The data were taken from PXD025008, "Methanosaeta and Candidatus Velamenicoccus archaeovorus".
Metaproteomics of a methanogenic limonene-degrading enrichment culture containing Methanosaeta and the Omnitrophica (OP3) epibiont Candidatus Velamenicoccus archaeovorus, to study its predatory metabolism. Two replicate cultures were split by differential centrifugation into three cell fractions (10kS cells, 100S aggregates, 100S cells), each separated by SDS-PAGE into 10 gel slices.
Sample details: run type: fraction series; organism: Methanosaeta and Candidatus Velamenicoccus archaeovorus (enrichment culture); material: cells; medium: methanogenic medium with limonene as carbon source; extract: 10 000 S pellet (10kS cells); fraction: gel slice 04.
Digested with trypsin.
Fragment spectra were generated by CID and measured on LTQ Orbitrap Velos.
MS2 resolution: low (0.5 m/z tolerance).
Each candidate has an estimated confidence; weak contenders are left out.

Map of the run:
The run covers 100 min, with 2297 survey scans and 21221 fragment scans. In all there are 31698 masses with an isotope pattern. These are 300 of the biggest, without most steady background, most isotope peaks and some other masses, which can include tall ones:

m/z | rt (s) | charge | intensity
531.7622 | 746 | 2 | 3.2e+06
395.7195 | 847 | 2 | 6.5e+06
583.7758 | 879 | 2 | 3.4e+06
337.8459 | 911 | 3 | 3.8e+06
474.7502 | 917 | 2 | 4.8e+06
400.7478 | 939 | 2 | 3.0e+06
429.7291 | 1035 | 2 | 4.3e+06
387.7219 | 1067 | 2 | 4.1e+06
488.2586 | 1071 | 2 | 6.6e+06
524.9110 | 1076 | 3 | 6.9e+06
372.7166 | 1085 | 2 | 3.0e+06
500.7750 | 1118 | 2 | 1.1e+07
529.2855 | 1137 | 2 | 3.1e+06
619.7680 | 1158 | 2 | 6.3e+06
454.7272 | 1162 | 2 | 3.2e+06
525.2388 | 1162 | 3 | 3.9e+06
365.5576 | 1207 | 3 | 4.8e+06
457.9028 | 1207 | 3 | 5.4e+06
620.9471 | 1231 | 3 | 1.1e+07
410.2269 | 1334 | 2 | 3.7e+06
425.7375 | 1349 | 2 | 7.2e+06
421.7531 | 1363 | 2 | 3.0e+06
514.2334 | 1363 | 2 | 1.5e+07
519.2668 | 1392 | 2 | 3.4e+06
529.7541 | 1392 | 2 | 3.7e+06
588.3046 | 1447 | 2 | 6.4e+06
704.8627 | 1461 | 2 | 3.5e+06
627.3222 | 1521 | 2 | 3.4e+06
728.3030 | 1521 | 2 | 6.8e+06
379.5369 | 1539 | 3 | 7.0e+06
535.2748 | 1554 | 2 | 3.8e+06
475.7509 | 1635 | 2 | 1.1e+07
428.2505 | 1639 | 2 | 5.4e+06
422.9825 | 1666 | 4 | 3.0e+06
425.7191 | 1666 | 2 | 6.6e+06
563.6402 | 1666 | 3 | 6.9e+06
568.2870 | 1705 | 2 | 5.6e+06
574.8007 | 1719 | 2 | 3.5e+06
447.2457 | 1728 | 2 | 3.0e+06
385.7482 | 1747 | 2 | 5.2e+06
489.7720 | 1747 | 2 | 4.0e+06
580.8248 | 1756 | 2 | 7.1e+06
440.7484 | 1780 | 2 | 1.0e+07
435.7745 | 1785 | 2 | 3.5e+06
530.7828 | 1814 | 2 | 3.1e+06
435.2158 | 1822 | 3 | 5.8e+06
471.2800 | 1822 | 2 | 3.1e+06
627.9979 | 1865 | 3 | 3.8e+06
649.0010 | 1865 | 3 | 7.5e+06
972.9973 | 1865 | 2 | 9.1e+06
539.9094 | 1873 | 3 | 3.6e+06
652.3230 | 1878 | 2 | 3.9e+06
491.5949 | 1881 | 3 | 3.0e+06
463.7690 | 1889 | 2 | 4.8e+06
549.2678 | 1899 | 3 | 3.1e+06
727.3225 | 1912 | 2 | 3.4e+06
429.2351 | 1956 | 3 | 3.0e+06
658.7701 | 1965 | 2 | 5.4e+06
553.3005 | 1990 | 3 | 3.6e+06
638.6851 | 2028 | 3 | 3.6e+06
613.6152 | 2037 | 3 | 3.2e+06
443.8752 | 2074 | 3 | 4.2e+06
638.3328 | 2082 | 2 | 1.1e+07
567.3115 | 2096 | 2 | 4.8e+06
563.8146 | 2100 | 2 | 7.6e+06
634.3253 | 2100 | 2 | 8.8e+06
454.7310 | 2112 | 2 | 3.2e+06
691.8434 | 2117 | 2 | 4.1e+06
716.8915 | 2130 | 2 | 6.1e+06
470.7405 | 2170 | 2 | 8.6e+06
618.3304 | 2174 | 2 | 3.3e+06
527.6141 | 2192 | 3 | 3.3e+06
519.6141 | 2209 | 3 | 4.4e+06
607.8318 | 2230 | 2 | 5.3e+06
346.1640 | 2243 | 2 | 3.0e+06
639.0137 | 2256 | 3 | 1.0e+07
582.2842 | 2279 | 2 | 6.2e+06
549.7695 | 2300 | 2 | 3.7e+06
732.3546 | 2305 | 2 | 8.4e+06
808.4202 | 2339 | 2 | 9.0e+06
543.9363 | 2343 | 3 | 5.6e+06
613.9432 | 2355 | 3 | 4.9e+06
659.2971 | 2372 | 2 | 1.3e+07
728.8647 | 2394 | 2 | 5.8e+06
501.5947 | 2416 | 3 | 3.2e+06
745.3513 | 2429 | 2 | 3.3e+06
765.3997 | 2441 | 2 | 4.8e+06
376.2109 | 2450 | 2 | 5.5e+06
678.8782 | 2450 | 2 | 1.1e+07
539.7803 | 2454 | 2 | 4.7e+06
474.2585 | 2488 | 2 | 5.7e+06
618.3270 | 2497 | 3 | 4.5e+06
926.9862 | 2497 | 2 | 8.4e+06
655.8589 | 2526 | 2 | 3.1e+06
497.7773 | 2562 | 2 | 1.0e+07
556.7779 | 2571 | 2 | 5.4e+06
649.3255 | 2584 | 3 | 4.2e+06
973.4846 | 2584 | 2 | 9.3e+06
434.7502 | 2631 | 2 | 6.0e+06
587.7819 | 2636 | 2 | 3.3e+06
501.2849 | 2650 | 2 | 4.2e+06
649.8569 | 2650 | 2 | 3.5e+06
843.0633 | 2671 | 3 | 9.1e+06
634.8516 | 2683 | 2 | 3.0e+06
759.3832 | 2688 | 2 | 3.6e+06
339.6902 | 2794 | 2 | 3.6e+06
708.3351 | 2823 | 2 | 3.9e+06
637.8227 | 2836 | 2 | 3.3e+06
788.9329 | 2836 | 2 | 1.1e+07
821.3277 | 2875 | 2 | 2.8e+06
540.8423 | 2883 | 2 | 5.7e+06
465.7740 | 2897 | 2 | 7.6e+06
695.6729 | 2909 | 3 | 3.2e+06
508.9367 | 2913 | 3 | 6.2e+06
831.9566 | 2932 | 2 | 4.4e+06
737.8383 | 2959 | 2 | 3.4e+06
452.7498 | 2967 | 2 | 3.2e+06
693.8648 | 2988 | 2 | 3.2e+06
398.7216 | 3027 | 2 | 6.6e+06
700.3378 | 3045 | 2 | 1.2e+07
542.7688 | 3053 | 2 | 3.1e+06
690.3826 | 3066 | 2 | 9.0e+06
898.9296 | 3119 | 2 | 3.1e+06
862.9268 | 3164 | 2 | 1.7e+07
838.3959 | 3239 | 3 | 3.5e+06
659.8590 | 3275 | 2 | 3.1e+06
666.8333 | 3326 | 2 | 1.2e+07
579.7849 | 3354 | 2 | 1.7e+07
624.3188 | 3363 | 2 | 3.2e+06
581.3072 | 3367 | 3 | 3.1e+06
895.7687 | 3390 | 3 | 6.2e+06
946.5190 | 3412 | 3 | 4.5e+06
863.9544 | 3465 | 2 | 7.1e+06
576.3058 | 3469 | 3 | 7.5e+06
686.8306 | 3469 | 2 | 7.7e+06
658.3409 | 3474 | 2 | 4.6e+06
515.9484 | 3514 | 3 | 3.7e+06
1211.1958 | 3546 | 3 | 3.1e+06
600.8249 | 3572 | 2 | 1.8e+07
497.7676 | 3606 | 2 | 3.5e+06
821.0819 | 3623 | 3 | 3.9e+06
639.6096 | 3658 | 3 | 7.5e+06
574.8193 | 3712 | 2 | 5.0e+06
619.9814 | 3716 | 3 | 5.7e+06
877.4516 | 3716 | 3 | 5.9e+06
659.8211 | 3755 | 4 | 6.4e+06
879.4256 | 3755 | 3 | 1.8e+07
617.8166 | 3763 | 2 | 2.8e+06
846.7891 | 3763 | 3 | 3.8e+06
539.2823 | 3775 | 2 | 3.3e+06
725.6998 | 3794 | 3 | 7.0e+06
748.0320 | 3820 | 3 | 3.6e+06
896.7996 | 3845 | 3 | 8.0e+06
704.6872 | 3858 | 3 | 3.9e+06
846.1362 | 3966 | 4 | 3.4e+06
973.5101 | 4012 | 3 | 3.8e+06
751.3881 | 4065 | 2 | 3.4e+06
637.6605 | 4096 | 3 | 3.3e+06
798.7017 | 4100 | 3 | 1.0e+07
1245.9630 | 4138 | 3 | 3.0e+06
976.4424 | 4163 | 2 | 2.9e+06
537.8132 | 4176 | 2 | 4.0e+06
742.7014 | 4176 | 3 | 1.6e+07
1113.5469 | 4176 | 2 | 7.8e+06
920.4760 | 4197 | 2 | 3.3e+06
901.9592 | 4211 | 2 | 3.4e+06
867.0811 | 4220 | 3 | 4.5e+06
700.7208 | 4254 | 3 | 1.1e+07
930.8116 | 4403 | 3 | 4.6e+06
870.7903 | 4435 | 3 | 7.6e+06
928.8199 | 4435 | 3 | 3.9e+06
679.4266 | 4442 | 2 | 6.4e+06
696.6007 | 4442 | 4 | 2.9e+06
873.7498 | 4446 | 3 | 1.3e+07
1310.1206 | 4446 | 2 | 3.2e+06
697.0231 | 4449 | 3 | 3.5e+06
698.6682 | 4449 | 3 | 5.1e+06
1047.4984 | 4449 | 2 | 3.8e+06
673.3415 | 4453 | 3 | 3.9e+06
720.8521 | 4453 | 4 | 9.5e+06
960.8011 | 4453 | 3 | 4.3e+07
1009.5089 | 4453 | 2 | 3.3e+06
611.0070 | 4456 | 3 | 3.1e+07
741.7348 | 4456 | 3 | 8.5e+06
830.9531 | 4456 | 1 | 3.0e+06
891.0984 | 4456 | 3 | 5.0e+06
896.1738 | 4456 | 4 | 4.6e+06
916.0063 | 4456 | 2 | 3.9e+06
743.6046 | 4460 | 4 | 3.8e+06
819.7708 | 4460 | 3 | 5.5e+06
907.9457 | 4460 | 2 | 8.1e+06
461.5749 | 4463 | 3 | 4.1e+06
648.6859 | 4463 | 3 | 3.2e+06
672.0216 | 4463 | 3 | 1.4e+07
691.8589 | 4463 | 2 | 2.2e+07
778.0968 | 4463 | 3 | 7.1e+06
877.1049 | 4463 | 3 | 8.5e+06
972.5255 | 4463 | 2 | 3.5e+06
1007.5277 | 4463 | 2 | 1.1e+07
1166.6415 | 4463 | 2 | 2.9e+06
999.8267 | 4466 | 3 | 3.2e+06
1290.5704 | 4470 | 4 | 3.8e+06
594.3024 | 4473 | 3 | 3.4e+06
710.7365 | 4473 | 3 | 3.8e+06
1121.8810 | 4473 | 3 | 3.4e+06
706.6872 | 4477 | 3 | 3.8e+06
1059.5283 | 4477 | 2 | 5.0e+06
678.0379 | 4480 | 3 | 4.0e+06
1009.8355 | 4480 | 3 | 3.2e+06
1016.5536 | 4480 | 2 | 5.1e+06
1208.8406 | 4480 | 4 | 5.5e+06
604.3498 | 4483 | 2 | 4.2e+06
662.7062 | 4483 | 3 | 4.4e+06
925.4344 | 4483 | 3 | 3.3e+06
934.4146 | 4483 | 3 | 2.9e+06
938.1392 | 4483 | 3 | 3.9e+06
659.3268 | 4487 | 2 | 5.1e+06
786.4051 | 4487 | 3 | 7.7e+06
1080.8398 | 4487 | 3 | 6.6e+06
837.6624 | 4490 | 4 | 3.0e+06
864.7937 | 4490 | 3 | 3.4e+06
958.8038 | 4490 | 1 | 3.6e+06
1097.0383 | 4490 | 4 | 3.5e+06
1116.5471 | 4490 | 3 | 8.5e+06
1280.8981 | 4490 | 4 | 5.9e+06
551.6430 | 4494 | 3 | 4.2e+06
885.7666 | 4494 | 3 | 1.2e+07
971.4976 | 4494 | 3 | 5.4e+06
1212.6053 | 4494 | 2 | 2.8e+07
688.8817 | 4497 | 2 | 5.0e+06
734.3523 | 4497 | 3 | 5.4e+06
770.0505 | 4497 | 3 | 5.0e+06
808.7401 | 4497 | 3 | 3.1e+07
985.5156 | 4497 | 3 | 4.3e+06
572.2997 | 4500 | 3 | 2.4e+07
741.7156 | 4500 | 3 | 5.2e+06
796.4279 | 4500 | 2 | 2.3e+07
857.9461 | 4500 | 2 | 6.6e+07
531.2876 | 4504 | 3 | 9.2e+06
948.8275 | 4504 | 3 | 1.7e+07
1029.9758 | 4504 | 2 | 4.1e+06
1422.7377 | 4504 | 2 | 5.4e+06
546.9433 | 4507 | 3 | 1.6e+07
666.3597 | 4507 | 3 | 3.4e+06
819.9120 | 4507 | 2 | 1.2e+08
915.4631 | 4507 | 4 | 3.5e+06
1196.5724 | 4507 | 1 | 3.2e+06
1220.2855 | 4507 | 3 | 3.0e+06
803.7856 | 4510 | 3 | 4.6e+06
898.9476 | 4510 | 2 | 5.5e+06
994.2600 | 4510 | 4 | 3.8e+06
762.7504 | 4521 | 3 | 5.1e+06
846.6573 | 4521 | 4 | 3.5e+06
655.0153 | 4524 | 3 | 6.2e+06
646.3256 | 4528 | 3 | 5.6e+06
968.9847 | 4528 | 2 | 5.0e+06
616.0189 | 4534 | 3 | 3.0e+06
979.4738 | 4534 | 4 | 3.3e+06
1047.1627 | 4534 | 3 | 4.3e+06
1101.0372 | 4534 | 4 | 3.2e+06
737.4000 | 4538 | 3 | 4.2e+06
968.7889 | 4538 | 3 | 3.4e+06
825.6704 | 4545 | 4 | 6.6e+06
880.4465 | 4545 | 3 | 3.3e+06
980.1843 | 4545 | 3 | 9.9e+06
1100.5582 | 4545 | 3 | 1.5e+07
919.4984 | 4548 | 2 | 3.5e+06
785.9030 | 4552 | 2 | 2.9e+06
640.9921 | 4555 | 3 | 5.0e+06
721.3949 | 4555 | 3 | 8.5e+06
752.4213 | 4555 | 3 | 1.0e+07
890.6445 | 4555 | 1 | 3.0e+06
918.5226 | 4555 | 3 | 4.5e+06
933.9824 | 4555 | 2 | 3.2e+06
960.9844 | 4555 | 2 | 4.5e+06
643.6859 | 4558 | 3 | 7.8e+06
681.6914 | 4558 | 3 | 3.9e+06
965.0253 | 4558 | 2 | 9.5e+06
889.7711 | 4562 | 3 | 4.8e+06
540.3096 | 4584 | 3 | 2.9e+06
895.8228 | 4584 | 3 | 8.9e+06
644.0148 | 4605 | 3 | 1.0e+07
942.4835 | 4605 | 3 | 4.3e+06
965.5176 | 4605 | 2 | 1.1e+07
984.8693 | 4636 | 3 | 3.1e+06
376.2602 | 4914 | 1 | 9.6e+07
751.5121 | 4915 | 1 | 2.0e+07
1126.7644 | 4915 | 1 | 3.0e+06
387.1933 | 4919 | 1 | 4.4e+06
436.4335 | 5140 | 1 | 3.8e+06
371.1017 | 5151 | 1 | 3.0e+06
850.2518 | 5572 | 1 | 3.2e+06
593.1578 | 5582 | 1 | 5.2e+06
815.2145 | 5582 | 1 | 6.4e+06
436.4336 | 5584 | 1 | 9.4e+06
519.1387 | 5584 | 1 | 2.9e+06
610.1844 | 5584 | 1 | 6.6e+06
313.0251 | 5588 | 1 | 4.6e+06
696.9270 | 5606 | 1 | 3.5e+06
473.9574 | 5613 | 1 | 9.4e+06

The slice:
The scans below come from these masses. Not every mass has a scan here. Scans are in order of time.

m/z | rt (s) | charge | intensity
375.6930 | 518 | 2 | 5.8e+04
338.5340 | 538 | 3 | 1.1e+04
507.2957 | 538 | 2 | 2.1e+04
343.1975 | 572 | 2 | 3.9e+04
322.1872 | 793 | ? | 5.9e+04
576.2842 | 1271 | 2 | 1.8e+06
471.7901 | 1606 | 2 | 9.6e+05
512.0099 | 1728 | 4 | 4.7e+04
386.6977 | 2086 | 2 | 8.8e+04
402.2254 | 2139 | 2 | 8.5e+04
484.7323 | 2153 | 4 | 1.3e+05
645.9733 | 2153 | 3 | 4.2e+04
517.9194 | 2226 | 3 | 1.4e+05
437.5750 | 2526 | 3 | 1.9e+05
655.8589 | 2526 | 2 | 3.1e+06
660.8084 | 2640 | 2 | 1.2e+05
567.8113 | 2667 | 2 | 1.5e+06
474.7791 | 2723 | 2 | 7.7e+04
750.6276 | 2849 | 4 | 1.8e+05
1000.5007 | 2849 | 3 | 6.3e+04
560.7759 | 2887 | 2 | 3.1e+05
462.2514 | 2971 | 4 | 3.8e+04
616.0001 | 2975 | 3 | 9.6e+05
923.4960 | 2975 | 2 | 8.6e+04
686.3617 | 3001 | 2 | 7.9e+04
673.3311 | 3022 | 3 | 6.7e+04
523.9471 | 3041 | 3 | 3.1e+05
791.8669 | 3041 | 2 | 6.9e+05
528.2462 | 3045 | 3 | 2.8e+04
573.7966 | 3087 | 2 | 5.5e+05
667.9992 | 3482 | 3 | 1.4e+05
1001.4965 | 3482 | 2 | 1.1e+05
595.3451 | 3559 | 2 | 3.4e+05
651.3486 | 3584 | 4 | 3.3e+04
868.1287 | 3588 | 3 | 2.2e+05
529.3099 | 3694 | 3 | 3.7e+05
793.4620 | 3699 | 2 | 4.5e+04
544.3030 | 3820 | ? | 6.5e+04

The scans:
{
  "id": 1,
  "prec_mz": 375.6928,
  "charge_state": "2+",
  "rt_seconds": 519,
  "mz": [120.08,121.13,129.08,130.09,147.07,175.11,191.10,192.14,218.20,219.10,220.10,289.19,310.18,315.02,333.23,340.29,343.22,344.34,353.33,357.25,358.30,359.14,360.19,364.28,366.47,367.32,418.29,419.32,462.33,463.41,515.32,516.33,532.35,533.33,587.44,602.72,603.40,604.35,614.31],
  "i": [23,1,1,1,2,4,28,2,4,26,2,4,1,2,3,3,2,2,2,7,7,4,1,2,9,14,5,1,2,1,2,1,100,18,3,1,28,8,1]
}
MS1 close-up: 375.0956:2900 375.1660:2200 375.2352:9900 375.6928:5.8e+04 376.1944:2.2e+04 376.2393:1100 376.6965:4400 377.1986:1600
Leading candidate: FANEAAK (confidence 0.99)
Assignments:
mz,ion
532.35,y(5)
191.10,a(2)
603.40,y(6)
219.10,b(2)
533.33,b(5)
366.47,parent-H2O++
604.35,b(6)
418.29,y(4)
218.20,y(2)
289.19,y(3)
587.44,b(6)-NH3
333.23,b(3)
147.07,y(1)
462.33,b(4)
419.32,y(4) 13C

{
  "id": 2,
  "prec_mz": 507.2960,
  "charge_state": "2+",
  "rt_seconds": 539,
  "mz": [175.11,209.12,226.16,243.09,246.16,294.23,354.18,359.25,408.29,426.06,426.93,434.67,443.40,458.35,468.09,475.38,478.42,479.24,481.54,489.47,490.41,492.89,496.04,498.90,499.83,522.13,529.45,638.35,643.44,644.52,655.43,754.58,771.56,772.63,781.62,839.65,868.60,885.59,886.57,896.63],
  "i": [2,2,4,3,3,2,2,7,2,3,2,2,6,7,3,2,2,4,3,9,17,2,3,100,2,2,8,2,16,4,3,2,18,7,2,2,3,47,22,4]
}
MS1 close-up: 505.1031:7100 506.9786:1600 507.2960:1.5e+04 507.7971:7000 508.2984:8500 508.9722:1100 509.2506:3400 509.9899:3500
Leading candidate: KNQNAVLAR (confidence 0.99)
Assignments:
mz,ion
885.59,y(8)
886.57,y(8) 13C
771.56,y(7)
643.44,y(6)
529.45,y(5)
458.35,y(4)
359.25,y(3)
772.63,y(7) 13C
443.40,y(8)++
644.52,y(6) 13C
226.16,b(2)-NH3
246.16,y(2)
655.43,b(6)
868.60,y(8)-NH3
175.11,y(1)
354.18,b(3)-NH3
638.35,b(6)-NH3

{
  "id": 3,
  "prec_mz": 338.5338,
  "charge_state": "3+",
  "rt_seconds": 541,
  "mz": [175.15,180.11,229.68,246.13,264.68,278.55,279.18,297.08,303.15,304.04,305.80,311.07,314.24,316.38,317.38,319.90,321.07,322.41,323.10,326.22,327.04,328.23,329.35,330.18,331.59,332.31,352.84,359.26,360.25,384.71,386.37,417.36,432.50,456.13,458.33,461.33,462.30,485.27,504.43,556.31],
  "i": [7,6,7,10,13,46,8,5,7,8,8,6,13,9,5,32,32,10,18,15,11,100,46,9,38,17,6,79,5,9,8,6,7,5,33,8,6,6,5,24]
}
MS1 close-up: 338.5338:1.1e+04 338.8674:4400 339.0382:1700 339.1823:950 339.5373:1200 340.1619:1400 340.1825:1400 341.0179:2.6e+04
The same neutral mass as scan 2, at another charge and at about the same time. The peaks in common include that scan's y(1), y(2), y(3) and y(4).
Leading candidate: KNQNAVLAR (confidence 0.99)
Assignments:
mz,ion
328.23,b(6)++
359.26,y(3)
278.55,b(5)++
458.33,y(4)
556.31,b(5)
246.13,y(2)
322.41,y(6)++
384.71,b(7)++
386.37,y(7)++
175.15,y(1)
229.68,y(4)++
485.27,b(4)
360.25,y(3) 13C

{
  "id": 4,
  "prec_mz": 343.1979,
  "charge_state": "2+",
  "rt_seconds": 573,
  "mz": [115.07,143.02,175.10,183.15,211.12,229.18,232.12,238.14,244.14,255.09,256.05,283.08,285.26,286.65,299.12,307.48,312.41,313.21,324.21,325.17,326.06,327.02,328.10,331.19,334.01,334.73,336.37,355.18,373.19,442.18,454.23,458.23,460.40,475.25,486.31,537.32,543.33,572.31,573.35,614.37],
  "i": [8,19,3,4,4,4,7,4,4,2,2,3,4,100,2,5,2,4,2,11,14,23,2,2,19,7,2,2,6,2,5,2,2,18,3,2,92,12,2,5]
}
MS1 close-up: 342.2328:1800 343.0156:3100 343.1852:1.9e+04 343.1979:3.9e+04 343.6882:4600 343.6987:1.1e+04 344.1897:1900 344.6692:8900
Leading candidate: AAGIEPK (confidence 0.99)
Assignments:
mz,ion
543.33,y(5)
143.02,b(2)
334.01,parent-H2O++
115.07,a(2)
373.19,y(3)
614.37,y(6)
244.14,y(2)
313.21,b(4)
486.31,y(4)
442.18,b(5)
355.18,y(3)-H2O

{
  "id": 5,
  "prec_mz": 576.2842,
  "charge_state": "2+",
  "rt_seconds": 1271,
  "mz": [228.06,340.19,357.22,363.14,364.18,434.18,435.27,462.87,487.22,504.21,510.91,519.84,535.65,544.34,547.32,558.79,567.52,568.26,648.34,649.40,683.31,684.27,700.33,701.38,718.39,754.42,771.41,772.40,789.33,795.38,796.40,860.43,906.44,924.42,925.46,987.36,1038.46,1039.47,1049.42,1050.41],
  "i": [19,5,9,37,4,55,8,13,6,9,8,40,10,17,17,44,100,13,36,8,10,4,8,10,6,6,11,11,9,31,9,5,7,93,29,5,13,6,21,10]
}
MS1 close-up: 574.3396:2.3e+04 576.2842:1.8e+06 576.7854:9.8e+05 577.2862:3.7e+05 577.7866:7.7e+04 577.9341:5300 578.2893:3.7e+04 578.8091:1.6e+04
Leading candidate: unassigned

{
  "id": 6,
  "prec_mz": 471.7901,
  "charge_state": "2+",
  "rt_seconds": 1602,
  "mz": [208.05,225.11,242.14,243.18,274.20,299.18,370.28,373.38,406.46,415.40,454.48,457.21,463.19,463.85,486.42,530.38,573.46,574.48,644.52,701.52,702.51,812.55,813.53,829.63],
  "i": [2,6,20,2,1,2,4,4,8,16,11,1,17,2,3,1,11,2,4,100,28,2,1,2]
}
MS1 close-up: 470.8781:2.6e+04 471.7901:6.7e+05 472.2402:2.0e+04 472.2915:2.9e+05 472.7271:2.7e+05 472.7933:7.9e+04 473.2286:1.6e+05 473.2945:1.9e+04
Leading candidate: IQGASIVVR (confidence 0.99)
Assignments:
mz,ion
701.52,y(7)
702.51,y(7) 13C
242.14,b(2)
463.19,parent-H2O++
415.40,y(8)++
573.46,y(5)
406.46,y(8)-H2O++
225.11,b(2)-NH3
370.28,b(4)
373.38,y(3)
644.52,y(6)
486.42,y(4)
829.63,y(8)
574.48,y(5) 13C
299.18,b(3)
812.55,y(8)-NH3
274.20,y(2)
813.53,y(8)-NH3 13C

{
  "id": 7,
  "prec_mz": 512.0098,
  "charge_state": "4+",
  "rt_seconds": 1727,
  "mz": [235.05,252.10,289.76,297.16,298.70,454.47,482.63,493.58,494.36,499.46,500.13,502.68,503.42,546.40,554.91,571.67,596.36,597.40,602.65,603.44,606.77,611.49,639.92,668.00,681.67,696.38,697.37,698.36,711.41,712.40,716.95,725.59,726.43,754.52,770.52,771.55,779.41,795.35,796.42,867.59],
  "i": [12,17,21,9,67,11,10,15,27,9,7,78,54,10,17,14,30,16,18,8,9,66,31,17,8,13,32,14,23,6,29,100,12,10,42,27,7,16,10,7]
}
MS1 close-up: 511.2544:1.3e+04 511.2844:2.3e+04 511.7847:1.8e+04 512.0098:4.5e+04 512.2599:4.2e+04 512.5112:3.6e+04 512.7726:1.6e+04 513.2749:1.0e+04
Leading candidate: KVTKDEEYDLIDPNTHK (confidence 0.99)
Assignments:
mz,ion
725.59,b(12)++
298.70,y(5)++
611.49,b(10)++
639.92,y(16)+++
596.36,y(5)
711.41,y(6)
668.00,b(11)++
554.91,b(9)++
795.35,y(13)++
499.46,y(4)
606.77,y(15)+++
712.40,y(6) 13C

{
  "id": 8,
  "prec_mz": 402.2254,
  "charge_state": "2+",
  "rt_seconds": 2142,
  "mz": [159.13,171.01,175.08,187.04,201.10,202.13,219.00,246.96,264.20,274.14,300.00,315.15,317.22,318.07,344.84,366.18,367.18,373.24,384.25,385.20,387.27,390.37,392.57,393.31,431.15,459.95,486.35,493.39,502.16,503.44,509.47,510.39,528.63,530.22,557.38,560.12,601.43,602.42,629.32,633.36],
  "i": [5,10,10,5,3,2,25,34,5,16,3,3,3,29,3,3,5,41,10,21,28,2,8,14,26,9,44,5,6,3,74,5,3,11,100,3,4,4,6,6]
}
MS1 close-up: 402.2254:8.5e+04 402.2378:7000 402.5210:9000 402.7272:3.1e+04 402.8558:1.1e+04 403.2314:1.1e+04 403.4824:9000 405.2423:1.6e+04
Leading candidate: DMALVVR (confidence 0.99)
Assignments:
mz,ion
557.38,y(5)
486.35,y(4)
373.24,y(3)
246.96,b(2)
318.07,b(3)
431.15,b(4)
219.00,a(2)
274.14,y(2)
393.31,parent-H2O++
530.22,b(5)
175.08,y(1)
629.32,b(6)
344.84,y(6)++
300.00,b(3)-H2O

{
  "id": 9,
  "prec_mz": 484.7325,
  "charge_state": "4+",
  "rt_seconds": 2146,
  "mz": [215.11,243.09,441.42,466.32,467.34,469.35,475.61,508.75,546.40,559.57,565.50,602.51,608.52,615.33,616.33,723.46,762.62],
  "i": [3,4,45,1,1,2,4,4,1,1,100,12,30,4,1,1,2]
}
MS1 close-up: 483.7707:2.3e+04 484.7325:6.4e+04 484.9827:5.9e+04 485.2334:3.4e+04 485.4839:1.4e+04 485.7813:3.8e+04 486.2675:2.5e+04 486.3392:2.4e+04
Leading candidate: IEGISDIRDESDKDGMR (confidence 0.90)
Assignments:
mz,ion
441.42,y(11)+++
608.52,b(11)++ or y(16)+++
602.51,y(16)-H2O+++
243.09,b(2)
508.75,y(13)+++
615.33,b(6)
215.11,a(2)
762.62,y(13)++
469.35,y(8)++
616.33,b(6) 13C

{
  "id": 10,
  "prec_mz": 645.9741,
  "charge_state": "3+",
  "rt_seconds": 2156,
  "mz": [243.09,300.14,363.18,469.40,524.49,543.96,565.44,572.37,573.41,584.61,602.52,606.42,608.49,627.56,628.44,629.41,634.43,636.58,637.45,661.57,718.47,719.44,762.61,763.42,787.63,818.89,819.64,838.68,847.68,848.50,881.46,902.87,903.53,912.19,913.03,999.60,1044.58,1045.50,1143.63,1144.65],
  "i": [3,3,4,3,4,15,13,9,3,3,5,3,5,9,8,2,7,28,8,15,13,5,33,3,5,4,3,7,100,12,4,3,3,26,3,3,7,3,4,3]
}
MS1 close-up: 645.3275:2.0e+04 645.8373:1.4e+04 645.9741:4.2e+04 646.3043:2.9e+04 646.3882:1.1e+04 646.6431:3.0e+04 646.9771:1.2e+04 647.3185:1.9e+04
The same neutral mass as scan 9, at another charge and at about the same time. The peaks in common include scan 9's b(2), y(8)++ and y(13)++.
Leading candidate: IEGISDIRDESDKDGMR (confidence 0.99)
Assignments:
mz,ion
847.68,y(15)++
762.61,y(13)++
912.19,y(16)++
661.57,y(11)++
787.63,b(14)++
363.18,y(3)
881.46,b(16)++
818.89,y(14)++
243.09,b(2)
469.40,y(8)++
606.42,y(5)
300.14,b(3)
999.60,b(9)

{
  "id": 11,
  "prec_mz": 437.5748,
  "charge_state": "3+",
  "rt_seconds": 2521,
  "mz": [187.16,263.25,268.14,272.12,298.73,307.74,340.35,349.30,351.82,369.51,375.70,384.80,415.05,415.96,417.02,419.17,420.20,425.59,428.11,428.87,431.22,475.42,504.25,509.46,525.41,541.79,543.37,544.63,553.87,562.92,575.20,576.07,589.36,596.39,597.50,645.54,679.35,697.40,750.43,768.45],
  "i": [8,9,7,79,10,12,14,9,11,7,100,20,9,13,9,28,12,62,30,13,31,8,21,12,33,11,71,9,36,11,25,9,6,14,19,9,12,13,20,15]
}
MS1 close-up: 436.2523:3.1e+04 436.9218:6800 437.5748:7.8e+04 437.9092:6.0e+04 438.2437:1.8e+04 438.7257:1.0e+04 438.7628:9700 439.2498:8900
Leading candidate: VSVFYTAPTAVR (confidence 0.90)
Assignments:
mz,ion
375.70,b(7)-H2O++
272.12,y(5)++
543.37,y(5)
384.80,b(7)++
750.43,b(7)-H2O
768.45,b(7)
596.39,b(5)
340.35,b(6)-H2O++
697.40,b(6)
679.35,b(6)-H2O
307.74,y(6)++
562.92,y(10)++
349.30,b(6)++ or y(7)-H2O++
187.16,b(2)
268.14,b(3)-H2O

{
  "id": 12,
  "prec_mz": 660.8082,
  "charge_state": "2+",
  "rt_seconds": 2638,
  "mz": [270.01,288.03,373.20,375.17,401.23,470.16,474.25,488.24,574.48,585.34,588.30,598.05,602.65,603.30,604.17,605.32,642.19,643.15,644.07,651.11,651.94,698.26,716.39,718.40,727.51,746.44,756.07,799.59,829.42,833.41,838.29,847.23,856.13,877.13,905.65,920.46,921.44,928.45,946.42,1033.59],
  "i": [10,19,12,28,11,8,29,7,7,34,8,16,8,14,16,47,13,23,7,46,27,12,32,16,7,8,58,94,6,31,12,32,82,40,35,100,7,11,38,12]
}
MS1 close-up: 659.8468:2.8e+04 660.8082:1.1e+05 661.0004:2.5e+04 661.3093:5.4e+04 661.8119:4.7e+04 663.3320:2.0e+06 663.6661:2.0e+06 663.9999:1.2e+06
Leading candidate: DGDISDIMVNNK (confidence 0.99)
Assignments:
mz,ion
920.46,y(8)
605.32,y(5)
946.42,b(9)
847.23,b(8)
716.39,b(7)
833.41,y(7)
474.25,y(4)
375.17,y(3)
288.03,b(3)
718.40,y(6)
603.30,b(6) or y(11)++
1033.59,y(9)
698.26,b(7)-H2O
373.20,a(4)
928.45,b(9)-H2O
401.23,b(4)
270.01,b(3)-H2O
470.16,b(5)-H2O
588.30,y(5)-NH3
488.24,b(5)
921.44,y(8) 13C
829.42,b(8)-H2O

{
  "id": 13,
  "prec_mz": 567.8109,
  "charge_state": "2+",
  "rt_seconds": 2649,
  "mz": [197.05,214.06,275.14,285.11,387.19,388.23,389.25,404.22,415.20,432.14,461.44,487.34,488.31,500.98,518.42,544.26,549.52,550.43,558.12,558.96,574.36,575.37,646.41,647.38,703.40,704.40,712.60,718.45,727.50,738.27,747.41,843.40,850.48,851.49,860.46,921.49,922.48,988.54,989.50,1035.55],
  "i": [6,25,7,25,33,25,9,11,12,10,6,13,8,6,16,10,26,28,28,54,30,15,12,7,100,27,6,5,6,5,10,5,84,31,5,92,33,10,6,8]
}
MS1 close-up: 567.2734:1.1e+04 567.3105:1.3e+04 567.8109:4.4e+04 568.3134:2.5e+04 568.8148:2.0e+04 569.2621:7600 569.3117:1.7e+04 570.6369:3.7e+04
Leading candidate: VNAFESVLQK (confidence 0.99)
Assignments:
mz,ion
703.40,y(6)
921.49,y(8)
850.48,y(7)
558.96,parent-H2O++
922.48,y(8) 13C
851.49,y(7) 13C
574.36,y(5)
704.40,y(6) 13C
285.11,b(3)
388.23,y(3)
214.06,b(2)
518.42,y(9)++
575.37,y(5) 13C
487.34,y(4)
415.20,b(4)-NH3
404.22,a(4)
988.54,b(9)
432.14,b(4)
544.26,b(5)-NH3
747.41,b(7)
389.25,y(3) 13C
1035.55,y(9)
275.14,y(2)
461.44,y(8)++
197.05,b(2)-NH3
989.50,b(9) 13C
843.40,b(8)-NH3
860.46,b(8)

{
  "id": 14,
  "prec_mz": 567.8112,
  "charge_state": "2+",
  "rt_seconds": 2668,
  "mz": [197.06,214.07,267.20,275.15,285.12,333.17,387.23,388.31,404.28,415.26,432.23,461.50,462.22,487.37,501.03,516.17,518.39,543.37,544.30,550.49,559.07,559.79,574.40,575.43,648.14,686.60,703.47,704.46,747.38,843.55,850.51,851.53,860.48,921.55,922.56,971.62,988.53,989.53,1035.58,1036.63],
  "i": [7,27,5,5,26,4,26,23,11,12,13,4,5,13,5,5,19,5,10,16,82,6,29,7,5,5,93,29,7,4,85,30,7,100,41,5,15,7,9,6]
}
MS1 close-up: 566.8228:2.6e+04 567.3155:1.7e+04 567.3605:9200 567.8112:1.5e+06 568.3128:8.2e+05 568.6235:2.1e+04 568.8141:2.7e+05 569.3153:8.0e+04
The same precursor as scan 13 and at about the same time. Shared peaks include scan 13's y(4), y(5), y(6), y(7), y(8), y(8)++, y(9) and y(9)++.
Leading candidate: VNAFESVLQK (confidence 0.99)
Assignments:
mz,ion
921.55,y(8)
703.47,y(6)
850.51,y(7)
559.07,parent-H2O++
922.56,y(8) 13C
851.53,y(7) 13C
574.40,y(5)
704.46,y(6) 13C
214.07,b(2)
285.12,b(3)
388.31,y(3)
518.39,y(9)++
988.53,b(9)
487.37,y(4)
432.23,b(4)
415.26,b(4)-NH3
404.28,a(4)
544.30,b(5)-NH3
1035.58,y(9)
747.38,b(7)
575.43,y(5) 13C
989.53,b(9) 13C
197.06,b(2)-NH3
860.48,b(8)
1036.63,y(9) 13C
275.15,y(2)
971.62,b(9)-NH3
267.20,b(3)-H2O
543.37,b(5)-H2O
461.50,y(8)++
843.55,b(8)-NH3

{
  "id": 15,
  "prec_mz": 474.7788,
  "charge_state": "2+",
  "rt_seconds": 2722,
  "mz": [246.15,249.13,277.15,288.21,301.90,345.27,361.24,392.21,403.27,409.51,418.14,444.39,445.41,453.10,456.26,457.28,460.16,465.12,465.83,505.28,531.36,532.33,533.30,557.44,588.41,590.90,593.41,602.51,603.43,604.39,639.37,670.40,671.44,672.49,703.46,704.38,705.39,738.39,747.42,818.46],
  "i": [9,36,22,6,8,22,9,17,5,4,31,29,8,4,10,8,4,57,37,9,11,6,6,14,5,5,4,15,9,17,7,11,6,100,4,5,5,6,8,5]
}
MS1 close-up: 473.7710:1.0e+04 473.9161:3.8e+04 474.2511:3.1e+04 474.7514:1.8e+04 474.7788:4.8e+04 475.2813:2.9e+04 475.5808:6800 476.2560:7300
Leading candidate: YLDLVVAR (confidence 0.99)
Assignments:
mz,ion
672.49,y(6)
465.83,parent-H2O++
249.13,a(2)
444.39,y(4)
277.15,b(2)
345.27,y(3)
604.39,b(5)
392.21,b(3)
557.44,y(5)
505.28,b(4)
246.15,y(2)
445.41,y(4) 13C
703.46,b(6)

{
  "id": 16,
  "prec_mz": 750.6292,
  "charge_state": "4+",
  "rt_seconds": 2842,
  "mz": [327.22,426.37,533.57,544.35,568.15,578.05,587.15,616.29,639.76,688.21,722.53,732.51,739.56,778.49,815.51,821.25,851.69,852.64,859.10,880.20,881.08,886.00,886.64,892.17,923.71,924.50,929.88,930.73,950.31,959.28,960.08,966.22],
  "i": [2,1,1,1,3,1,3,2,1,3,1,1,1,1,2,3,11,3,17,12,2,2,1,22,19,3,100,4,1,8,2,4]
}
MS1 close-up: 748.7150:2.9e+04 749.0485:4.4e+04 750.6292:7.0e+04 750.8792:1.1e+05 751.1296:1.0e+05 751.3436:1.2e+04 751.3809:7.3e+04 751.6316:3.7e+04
Leading candidate: NVLVLEAGSSLASGPDDGNTQGEELDKKR (confidence 0.90)
Assignments:
mz,ion
929.88,y(27)+++
892.17,y(26)+++
923.71,y(17)++
859.10,y(25)+++
880.20,y(16)++
851.69,y(15)++
959.28,y(18)++
587.15,y(16)+++
821.25,y(24)+++
568.15,y(15)+++
327.22,b(3)

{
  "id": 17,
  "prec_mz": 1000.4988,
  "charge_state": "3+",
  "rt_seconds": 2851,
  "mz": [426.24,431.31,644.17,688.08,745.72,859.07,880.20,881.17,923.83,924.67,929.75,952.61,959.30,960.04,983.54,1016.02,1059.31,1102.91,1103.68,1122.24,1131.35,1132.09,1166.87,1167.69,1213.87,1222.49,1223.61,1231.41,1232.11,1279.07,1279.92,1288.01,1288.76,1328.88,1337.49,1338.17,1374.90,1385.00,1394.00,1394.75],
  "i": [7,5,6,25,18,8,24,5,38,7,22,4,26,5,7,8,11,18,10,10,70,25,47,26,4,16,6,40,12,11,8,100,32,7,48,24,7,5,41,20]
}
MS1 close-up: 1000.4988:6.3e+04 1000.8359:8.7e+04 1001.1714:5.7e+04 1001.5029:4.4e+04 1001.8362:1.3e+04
The same neutral mass as scan 16, at another charge and at about the same time. Recurring here: that scan's y(16)++, y(17)++, y(18)++, y(25)+++ and y(27)+++.
Leading candidate: NVLVLEAGSSLASGPDDGNTQGEELDKKR (confidence 0.99)
Assignments:
mz,ion
1288.01,y(25)++
1131.35,y(22)++
1337.49,y(26)++
1166.87,y(23)++
1394.00,y(27)++
1231.41,y(24)++
923.83,y(17)++
959.30,y(18)++
688.08,y(12)++
880.20,y(16)++
929.75,y(27)+++
745.72,y(13)++
1102.91,y(21)++
1222.49,y(24)-H2O++ or y(24)-NH3++
1279.07,y(25)-NH3++ or y(25)-H2O++
1059.31,y(20)++
1122.24,y(22)-H2O++
859.07,y(25)+++
426.24,b(4)
1374.90,y(12)
431.31,y(3)
952.61,b(10)-H2O

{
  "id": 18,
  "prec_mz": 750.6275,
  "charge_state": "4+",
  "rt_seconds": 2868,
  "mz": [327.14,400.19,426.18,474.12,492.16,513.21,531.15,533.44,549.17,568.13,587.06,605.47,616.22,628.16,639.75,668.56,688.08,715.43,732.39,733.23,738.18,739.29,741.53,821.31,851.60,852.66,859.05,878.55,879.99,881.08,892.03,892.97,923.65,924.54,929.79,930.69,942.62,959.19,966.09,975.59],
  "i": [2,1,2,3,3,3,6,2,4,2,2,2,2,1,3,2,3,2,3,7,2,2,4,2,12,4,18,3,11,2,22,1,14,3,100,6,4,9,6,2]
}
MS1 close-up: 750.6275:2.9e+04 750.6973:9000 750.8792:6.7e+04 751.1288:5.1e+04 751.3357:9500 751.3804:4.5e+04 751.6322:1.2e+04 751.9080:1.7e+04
Same neutral mass as scan 17, in a different charge state and at about the same time. Shared peaks include that scan's b(4), y(12)++, y(16)++, y(17)++, y(18)++, y(25)+++ and y(27)+++.
Leading candidate: NVLVLEAGSSLASGPDDGNTQGEELDKKR (confidence 0.90)
Assignments:
mz,ion
929.79,y(27)+++
892.03,y(26)+++
859.05,y(25)+++
923.65,y(17)++
851.60,y(15)++
879.99,y(16)++
959.19,y(18)++
688.08,y(12)++
426.18,b(4)

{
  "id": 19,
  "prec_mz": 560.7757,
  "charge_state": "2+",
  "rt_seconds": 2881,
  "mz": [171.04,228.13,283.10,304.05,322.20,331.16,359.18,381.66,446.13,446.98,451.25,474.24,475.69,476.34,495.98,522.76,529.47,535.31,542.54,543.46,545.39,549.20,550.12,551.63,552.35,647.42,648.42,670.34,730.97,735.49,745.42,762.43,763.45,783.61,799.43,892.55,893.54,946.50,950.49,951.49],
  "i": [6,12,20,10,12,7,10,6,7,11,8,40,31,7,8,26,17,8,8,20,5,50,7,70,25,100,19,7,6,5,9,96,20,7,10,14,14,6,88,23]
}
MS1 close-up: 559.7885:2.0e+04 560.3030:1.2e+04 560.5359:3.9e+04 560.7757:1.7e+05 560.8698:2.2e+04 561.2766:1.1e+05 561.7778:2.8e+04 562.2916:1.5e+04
Leading candidate: GIGMDPVEFR (confidence 0.99)
Assignments:
mz,ion
647.42,y(5)
762.43,y(6)
950.49,y(8)
551.63,parent-H2O++
474.24,b(5)
475.69,y(8)++
951.49,y(8) 13C
763.45,y(6) 13C
648.42,y(5) 13C
228.13,b(3)
322.20,y(2)
799.43,b(8)
359.18,b(4)
745.42,y(6)-NH3
451.25,y(3)
331.16,a(4)
670.34,b(7)
171.04,b(2)
381.66,y(6)++
946.50,b(9)

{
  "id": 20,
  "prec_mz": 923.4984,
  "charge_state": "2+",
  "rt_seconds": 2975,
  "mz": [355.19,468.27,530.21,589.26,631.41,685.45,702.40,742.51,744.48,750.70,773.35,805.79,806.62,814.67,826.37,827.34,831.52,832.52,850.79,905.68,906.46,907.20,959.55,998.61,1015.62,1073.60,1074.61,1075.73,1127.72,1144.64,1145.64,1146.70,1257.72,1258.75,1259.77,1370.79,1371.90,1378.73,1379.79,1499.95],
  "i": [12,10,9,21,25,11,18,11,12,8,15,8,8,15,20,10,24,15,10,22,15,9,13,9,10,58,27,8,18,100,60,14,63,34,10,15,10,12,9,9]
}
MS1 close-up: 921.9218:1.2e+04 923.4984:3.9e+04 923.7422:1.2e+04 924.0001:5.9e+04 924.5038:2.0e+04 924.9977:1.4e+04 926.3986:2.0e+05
Leading candidate: FAQELIANQSLYIAHK (confidence 0.99)
Assignments:
mz,ion
1144.64,y(10)
1257.72,y(11)
1145.64,y(10) 13C
1073.60,y(9)
1258.75,y(11) 13C
1074.61,y(9) 13C
631.41,y(5)
831.52,y(7)
589.26,b(5)
702.40,b(6)
814.67,y(14)++
773.35,b(7)
1370.79,y(12)
832.52,y(7) 13C
959.55,y(8)
744.48,y(6)
355.19,y(3)
1378.73,b(12)
685.45,b(6)-NH3
468.27,y(4)
1015.62,b(9)
1371.90,y(12) 13C
998.61,b(9)-NH3
1379.79,b(12) 13C
1499.95,y(13)
750.70,y(13)++

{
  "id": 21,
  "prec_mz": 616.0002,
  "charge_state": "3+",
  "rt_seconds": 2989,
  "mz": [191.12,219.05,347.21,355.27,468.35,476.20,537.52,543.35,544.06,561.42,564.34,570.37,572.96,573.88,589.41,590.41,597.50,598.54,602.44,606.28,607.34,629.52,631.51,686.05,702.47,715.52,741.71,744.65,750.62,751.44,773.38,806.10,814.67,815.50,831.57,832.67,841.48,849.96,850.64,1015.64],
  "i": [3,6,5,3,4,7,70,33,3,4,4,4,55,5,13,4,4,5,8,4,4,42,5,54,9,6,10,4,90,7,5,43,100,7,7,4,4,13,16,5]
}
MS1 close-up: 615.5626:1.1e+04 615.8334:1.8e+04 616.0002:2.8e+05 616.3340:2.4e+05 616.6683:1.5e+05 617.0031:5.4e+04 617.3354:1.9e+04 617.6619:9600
The same neutral mass as scan 20, at another charge and at about the same time. The peaks in common include that scan's b(9), y(3), y(4), y(5), y(6), y(7), y(13)++ and y(14)++.
Leading candidate: FAQELIANQSLYIAHK (confidence 0.99)
Assignments:
mz,ion
814.67,y(14)++
750.62,y(13)++
537.52,y(9)++
572.96,y(10)++
686.05,y(12)++
629.52,y(11)++
850.64,b(15)++
849.96,y(15)++
589.41,b(5)
741.71,y(13)-H2O++
702.47,b(6)
476.20,b(4)
831.57,y(7)
219.05,b(2)
631.51,y(5)
1015.64,b(9)
347.21,b(3)
468.35,y(4)
832.67,y(7) 13C
590.41,b(5) 13C
744.65,y(6)
191.12,a(2)
355.27,y(3)

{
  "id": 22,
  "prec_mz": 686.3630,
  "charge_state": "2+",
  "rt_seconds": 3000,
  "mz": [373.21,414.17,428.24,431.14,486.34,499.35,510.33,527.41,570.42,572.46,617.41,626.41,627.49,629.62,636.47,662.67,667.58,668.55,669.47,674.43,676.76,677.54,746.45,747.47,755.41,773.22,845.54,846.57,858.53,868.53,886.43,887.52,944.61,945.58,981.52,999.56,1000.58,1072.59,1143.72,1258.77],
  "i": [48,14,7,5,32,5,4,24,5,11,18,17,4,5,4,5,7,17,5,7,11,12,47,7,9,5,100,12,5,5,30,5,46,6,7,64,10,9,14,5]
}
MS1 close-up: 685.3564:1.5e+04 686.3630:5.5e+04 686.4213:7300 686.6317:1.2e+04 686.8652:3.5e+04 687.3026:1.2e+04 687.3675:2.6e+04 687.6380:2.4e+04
Leading candidate: IDAQVVEMLPEK (confidence 0.99)
Assignments:
mz,ion
845.54,y(7)
999.56,b(9)
373.21,y(3)
746.45,y(6)
944.61,y(8)
486.34,y(4)
886.43,b(8)
527.41,b(5)
617.41,y(5)
626.41,b(6)
1143.72,y(10)
414.17,y(7)-H2O++
846.57,y(7) 13C
677.54,parent-H2O++
572.46,y(10)++
1000.58,b(9) 13C
755.41,b(7)
1072.59,y(9)
747.47,y(6) 13C
981.52,b(9)-H2O
428.24,b(4)
945.58,y(8) 13C
868.53,b(8)-H2O
858.53,a(8)
499.35,a(5)
1258.77,y(11)
887.52,b(8) 13C
510.33,b(5)-NH3
627.49,b(6) 13C

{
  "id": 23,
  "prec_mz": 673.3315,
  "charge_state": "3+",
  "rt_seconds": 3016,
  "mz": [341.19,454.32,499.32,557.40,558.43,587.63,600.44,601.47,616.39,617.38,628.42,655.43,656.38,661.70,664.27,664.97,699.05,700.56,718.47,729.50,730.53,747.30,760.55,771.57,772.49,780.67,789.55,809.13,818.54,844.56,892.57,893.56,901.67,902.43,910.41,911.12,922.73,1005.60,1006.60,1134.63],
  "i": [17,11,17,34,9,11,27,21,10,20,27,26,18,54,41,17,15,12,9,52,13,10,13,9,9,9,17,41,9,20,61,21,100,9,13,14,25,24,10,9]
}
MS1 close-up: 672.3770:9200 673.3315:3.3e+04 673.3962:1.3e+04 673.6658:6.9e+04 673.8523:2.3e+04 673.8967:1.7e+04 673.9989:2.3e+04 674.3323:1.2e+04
Leading candidate: VVNAGYNTFGFTM[Oxidation]TPQVR (confidence 0.90)
Assignments:
mz,ion
901.67,y(16)-H2O++
809.13,b(15)++
600.44,y(5) or y(10)++
922.73,b(17)++
844.56,y(15)-H2O++
789.55,y(13)++
499.32,y(4)
910.41,y(16)++
760.55,b(14)++
747.30,y(6)
718.47,b(7)

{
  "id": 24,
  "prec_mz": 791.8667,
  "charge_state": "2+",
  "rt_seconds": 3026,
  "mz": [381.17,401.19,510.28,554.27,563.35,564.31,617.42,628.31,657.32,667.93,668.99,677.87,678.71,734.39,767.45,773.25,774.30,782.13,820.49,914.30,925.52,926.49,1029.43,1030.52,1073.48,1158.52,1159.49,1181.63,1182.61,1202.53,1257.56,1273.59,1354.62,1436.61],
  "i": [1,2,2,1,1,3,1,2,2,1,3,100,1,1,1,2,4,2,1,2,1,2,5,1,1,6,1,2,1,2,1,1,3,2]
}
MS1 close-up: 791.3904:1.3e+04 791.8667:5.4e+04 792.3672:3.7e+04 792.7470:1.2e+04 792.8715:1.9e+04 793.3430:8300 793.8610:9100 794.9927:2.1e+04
Leading candidate: DLPVEDEQFEAYK (confidence 0.99)
Assignments:
mz,ion
677.87,y(11)++
1158.52,y(9)
1029.43,y(8)
668.99,y(11)-H2O++
1354.62,y(11)
1436.61,b(12)
914.30,y(7)
657.32,y(5)
1202.53,b(10)
510.28,y(4)
1030.52,y(8) 13C
1273.59,b(11)
1073.48,b(9)
1159.49,y(9) 13C

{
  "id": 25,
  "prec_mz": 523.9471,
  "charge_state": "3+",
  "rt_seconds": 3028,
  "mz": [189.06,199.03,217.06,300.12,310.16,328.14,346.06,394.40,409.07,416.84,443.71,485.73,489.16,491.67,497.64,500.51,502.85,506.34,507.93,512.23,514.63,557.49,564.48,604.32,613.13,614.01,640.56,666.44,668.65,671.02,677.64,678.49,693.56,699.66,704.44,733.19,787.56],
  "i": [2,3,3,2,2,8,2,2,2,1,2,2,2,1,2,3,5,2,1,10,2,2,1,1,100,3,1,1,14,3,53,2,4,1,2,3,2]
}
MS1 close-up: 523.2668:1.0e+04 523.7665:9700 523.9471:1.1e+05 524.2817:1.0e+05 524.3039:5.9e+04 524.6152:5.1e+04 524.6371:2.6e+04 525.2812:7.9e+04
Leading candidate: DTEPQIVLNHLYK (confidence 0.99)
Assignments:
mz,ion
613.13,y(10)++
677.64,y(11)++
668.65,y(11)-H2O++
328.14,b(3)-H2O
217.06,b(2)
199.03,b(2)-H2O
500.51,y(8)++
787.56,y(6)
189.06,a(2)

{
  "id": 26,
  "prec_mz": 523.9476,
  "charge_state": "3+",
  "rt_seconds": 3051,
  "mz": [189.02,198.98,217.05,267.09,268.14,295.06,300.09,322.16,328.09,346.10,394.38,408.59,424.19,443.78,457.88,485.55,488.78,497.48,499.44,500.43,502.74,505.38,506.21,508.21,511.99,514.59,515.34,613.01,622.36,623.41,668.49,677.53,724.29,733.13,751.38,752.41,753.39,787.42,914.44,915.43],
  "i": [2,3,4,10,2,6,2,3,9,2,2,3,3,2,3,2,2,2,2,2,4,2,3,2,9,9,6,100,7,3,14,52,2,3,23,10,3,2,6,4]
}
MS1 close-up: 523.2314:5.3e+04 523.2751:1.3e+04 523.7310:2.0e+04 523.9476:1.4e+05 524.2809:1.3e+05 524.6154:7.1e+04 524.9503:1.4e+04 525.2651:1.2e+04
The same precursor as scan 25 and at about the same time. The peaks in common include that scan's b(2), y(6), y(8)++, y(10)++ and y(11)++.
Leading candidate: DTEPQIVLNHLYK (confidence 0.90)
Assignments:
mz,ion
613.01,y(10)++
677.53,y(11)++
668.49,y(11)-H2O++
328.09,b(3)-H2O
217.05,b(2)
198.98,b(2)-H2O
189.02,a(2)
394.38,y(6)++
500.43,y(8)++
346.10,b(3)
787.42,y(6)

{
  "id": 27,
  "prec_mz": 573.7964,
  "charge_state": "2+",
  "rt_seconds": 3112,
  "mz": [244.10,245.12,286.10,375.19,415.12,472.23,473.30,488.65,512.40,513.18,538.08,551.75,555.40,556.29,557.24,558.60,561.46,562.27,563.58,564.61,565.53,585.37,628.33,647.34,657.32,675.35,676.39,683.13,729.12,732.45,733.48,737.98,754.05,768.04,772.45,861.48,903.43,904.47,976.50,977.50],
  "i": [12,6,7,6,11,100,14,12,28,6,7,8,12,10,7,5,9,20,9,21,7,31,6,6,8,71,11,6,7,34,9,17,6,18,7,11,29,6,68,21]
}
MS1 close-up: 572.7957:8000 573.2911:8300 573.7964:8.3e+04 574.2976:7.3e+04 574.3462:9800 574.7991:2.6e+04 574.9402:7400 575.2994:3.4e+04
Leading candidate: AVDEFIPMPK (confidence 0.99)
Assignments:
mz,ion
472.23,y(4)
675.35,b(6)
976.50,y(8)
732.45,y(6)
585.37,y(5)
903.43,b(8)
977.50,y(8) 13C
564.61,parent-H2O++
562.27,b(5)
473.30,y(4) 13C
244.10,y(2)
861.48,y(7)
415.12,b(4)
676.39,b(6) 13C
733.48,y(6) 13C
657.32,b(6)-H2O
286.10,b(3)
772.45,b(7)
904.47,b(8) 13C
375.19,y(3)
647.34,a(6)

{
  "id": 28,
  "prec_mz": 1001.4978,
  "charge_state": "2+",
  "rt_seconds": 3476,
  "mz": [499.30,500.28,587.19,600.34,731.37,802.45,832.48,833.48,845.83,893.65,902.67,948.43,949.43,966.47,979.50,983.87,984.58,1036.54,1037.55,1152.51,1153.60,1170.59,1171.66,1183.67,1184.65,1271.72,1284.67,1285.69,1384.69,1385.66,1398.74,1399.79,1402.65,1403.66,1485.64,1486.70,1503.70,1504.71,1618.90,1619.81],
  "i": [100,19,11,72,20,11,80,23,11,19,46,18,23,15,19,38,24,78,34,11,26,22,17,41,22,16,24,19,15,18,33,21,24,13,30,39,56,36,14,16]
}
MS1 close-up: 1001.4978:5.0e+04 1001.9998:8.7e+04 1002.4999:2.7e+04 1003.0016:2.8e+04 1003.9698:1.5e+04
Compared with scan 23, this peptide measures about 15.99 Da lighter. Shared peaks include that scan's y(4). Moved by the same mass, divided by the ion's charge: that scan's y(6) to 731.37, y(16)++ to 902.67.
Leading candidate: VVNAGYNTFGFTMTPQVR (confidence 0.99)
Assignments:
mz,ion
499.30,y(4)
832.48,y(7)
1036.54,y(9)
600.34,y(5)
1503.70,b(14)
902.67,y(16)++
1183.67,y(10)
1486.70,b(14)-NH3
1504.71,b(14) 13C
1037.55,y(9) 13C
1398.74,y(12)
1485.64,b(14)-H2O
1153.60,b(11)-NH3
1402.65,b(13)
1284.67,y(11)
833.48,y(7) 13C
949.43,b(9)-NH3
1184.65,y(10) 13C
1170.59,b(11)
1399.79,y(12) 13C
731.37,y(6)
893.65,y(16)-H2O++
979.50,y(8)
500.28,y(4) 13C
1285.69,y(11) 13C
948.43,b(9)-H2O
1385.66,b(13)-NH3
1171.66,b(11) 13C
1271.72,b(12)
1619.81,y(14) 13C
1384.69,b(13)-H2O
966.47,b(9)
1618.90,y(14)
1403.66,b(13) 13C
802.45,b(8)-NH3
587.19,b(6)-NH3
1152.51,b(11)-H2O

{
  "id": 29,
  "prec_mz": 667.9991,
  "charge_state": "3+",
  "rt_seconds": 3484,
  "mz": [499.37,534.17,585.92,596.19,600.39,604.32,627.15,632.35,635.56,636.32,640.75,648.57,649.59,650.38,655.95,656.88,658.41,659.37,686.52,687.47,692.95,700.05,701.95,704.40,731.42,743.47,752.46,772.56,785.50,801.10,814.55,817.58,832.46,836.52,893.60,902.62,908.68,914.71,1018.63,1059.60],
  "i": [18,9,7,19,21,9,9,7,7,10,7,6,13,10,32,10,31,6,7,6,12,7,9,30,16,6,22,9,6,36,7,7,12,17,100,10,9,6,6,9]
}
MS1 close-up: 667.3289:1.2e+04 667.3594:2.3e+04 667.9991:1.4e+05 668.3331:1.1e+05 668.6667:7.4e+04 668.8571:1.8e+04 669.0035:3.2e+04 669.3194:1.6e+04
The same neutral mass as scan 28, at another charge and at about the same time. Shared peaks include that scan's y(4), y(5), y(6), y(7) and y(16)++.
Leading candidate: VVNAGYNTFGFTMTPQVR (confidence 0.90)
Assignments:
mz,ion
893.60,y(16)-H2O++
801.10,b(15)++
752.46,b(14)++
600.39,y(5)
499.37,y(4)
836.52,y(15)-H2O++
731.42,y(6)
692.95,b(13)-H2O++
832.46,y(7)
902.62,y(16)++
636.32,b(12)++
772.56,y(13)-H2O++
604.32,b(6)
701.95,b(13)++
585.92,b(11)++
700.05,y(12)++
814.55,y(7)-H2O
914.71,b(17)++
743.47,b(14)-H2O++
1018.63,y(9)-H2O

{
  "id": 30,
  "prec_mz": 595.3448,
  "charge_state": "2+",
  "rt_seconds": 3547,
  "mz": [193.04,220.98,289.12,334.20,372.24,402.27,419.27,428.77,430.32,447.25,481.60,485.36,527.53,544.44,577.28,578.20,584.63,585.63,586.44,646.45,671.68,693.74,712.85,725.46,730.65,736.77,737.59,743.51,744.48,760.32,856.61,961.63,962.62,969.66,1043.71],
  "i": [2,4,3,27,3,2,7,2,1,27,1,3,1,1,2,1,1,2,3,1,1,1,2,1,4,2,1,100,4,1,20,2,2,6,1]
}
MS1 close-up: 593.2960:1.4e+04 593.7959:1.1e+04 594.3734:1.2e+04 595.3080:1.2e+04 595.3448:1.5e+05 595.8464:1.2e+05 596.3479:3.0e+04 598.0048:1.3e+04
Leading candidate: GYLLPTDLGIK (confidence 0.99)
Assignments:
mz,ion
743.51,y(7)
334.20,b(3)
447.25,b(4)
856.61,y(8)
419.27,a(4)
969.66,y(9)
744.48,y(7) 13C
220.98,b(2)
372.24,y(7)++
586.44,parent-H2O++
485.36,y(9)++
193.04,a(2)

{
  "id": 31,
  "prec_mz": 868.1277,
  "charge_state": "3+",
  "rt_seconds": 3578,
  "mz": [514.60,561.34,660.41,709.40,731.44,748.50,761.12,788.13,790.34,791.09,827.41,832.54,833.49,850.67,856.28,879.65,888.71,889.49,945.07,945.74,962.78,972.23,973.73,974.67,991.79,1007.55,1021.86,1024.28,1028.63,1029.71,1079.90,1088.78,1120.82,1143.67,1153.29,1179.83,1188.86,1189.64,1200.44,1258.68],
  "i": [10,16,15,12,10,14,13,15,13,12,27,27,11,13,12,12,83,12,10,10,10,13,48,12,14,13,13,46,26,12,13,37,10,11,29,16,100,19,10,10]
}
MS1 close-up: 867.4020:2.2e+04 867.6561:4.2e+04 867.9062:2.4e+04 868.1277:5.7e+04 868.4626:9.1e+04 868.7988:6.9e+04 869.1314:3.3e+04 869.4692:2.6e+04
Leading candidate: LIAEETGLPVHIADDPVTAVAQGTGK (confidence 0.99)
Assignments:
mz,ion
1188.86,y(24)++
888.71,y(18)++
973.73,y(20)++
1024.28,y(21)++
1088.78,y(22)++
1153.29,y(23)++
827.41,b(8)
832.54,y(9)
1028.63,y(11)
561.34,y(6)
1179.83,y(24)-H2O++
660.41,y(7)
788.13,b(15)++
972.23,b(19)++
790.34,y(16)++
1021.86,b(20)++
879.65,y(18)-H2O++
1029.71,y(11) 13C
833.49,y(9) 13C
1143.67,y(12)
731.44,y(8)
1200.44,b(24)++
1258.68,y(13)
945.07,y(19)++

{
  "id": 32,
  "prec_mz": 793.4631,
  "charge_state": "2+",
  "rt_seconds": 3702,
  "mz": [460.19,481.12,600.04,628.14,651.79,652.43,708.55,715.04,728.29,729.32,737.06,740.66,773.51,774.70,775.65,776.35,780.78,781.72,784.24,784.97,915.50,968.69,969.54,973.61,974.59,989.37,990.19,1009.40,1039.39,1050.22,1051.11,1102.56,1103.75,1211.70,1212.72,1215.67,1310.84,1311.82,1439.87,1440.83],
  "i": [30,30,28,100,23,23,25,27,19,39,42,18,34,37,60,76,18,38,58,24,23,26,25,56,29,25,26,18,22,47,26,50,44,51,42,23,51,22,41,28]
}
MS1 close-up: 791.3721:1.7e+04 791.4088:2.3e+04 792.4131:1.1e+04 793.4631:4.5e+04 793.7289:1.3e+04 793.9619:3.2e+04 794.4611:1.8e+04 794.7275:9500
Leading candidate: LGLSLESIRLEVEK (confidence 0.99)
Assignments:
mz,ion
784.24,parent-H2O++
973.61,y(8)
1310.84,b(12)
1211.70,b(11)
1102.56,y(9)
1103.75,y(9) 13C
737.06,y(13)++
1212.72,b(11) 13C
1439.87,b(13)
773.51,y(6)
974.59,y(8) 13C
1440.83,b(13) 13C
708.55,y(12)++
1215.67,y(10)
651.79,y(11)++
1311.82,b(12) 13C

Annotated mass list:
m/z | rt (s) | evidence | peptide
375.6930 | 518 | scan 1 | FANEAAK
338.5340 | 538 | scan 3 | KNQNAVLAR
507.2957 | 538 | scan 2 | KNQNAVLAR
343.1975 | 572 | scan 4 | AAGIEPK
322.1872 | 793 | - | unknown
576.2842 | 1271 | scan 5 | unknown
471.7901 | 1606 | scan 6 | IQGASIVVR
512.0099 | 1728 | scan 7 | KVTKDEEYDLIDPNTHK
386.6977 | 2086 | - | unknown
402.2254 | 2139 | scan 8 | DMALVVR
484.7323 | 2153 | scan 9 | IEGISDIRDESDKDGMR
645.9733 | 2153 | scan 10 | IEGISDIRDESDKDGMR
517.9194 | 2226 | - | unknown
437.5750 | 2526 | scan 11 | VSVFYTAPTAVR
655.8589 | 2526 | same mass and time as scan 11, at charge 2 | VSVFYTAPTAVR
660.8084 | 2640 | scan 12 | DGDISDIMVNNK
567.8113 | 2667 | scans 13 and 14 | VNAFESVLQK
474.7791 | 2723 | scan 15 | YLDLVVAR
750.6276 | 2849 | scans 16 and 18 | NVLVLEAGSSLASGPDDGNTQGEELDKKR
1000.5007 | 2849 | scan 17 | NVLVLEAGSSLASGPDDGNTQGEELDKKR
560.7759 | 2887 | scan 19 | GIGMDPVEFR
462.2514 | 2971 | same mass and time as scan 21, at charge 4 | FAQELIANQSLYIAHK
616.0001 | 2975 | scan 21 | FAQELIANQSLYIAHK
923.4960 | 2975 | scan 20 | FAQELIANQSLYIAHK
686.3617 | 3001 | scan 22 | IDAQVVEMLPEK
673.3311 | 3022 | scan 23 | VVNAGYNTFGFTM[Oxidation]TPQVR
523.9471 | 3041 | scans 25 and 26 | DTEPQIVLNHLYK
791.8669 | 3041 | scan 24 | DLPVEDEQFEAYK
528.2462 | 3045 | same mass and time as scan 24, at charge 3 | DLPVEDEQFEAYK
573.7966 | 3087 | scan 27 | AVDEFIPMPK
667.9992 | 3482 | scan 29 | VVNAGYNTFGFTMTPQVR
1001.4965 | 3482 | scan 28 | VVNAGYNTFGFTMTPQVR
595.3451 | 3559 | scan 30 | GYLLPTDLGIK
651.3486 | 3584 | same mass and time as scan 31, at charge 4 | LIAEETGLPVHIADDPVTAVAQGTGK
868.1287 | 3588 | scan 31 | LIAEETGLPVHIADDPVTAVAQGTGK
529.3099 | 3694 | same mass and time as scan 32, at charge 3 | LGLSLESIRLEVEK
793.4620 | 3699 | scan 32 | LGLSLESIRLEVEK
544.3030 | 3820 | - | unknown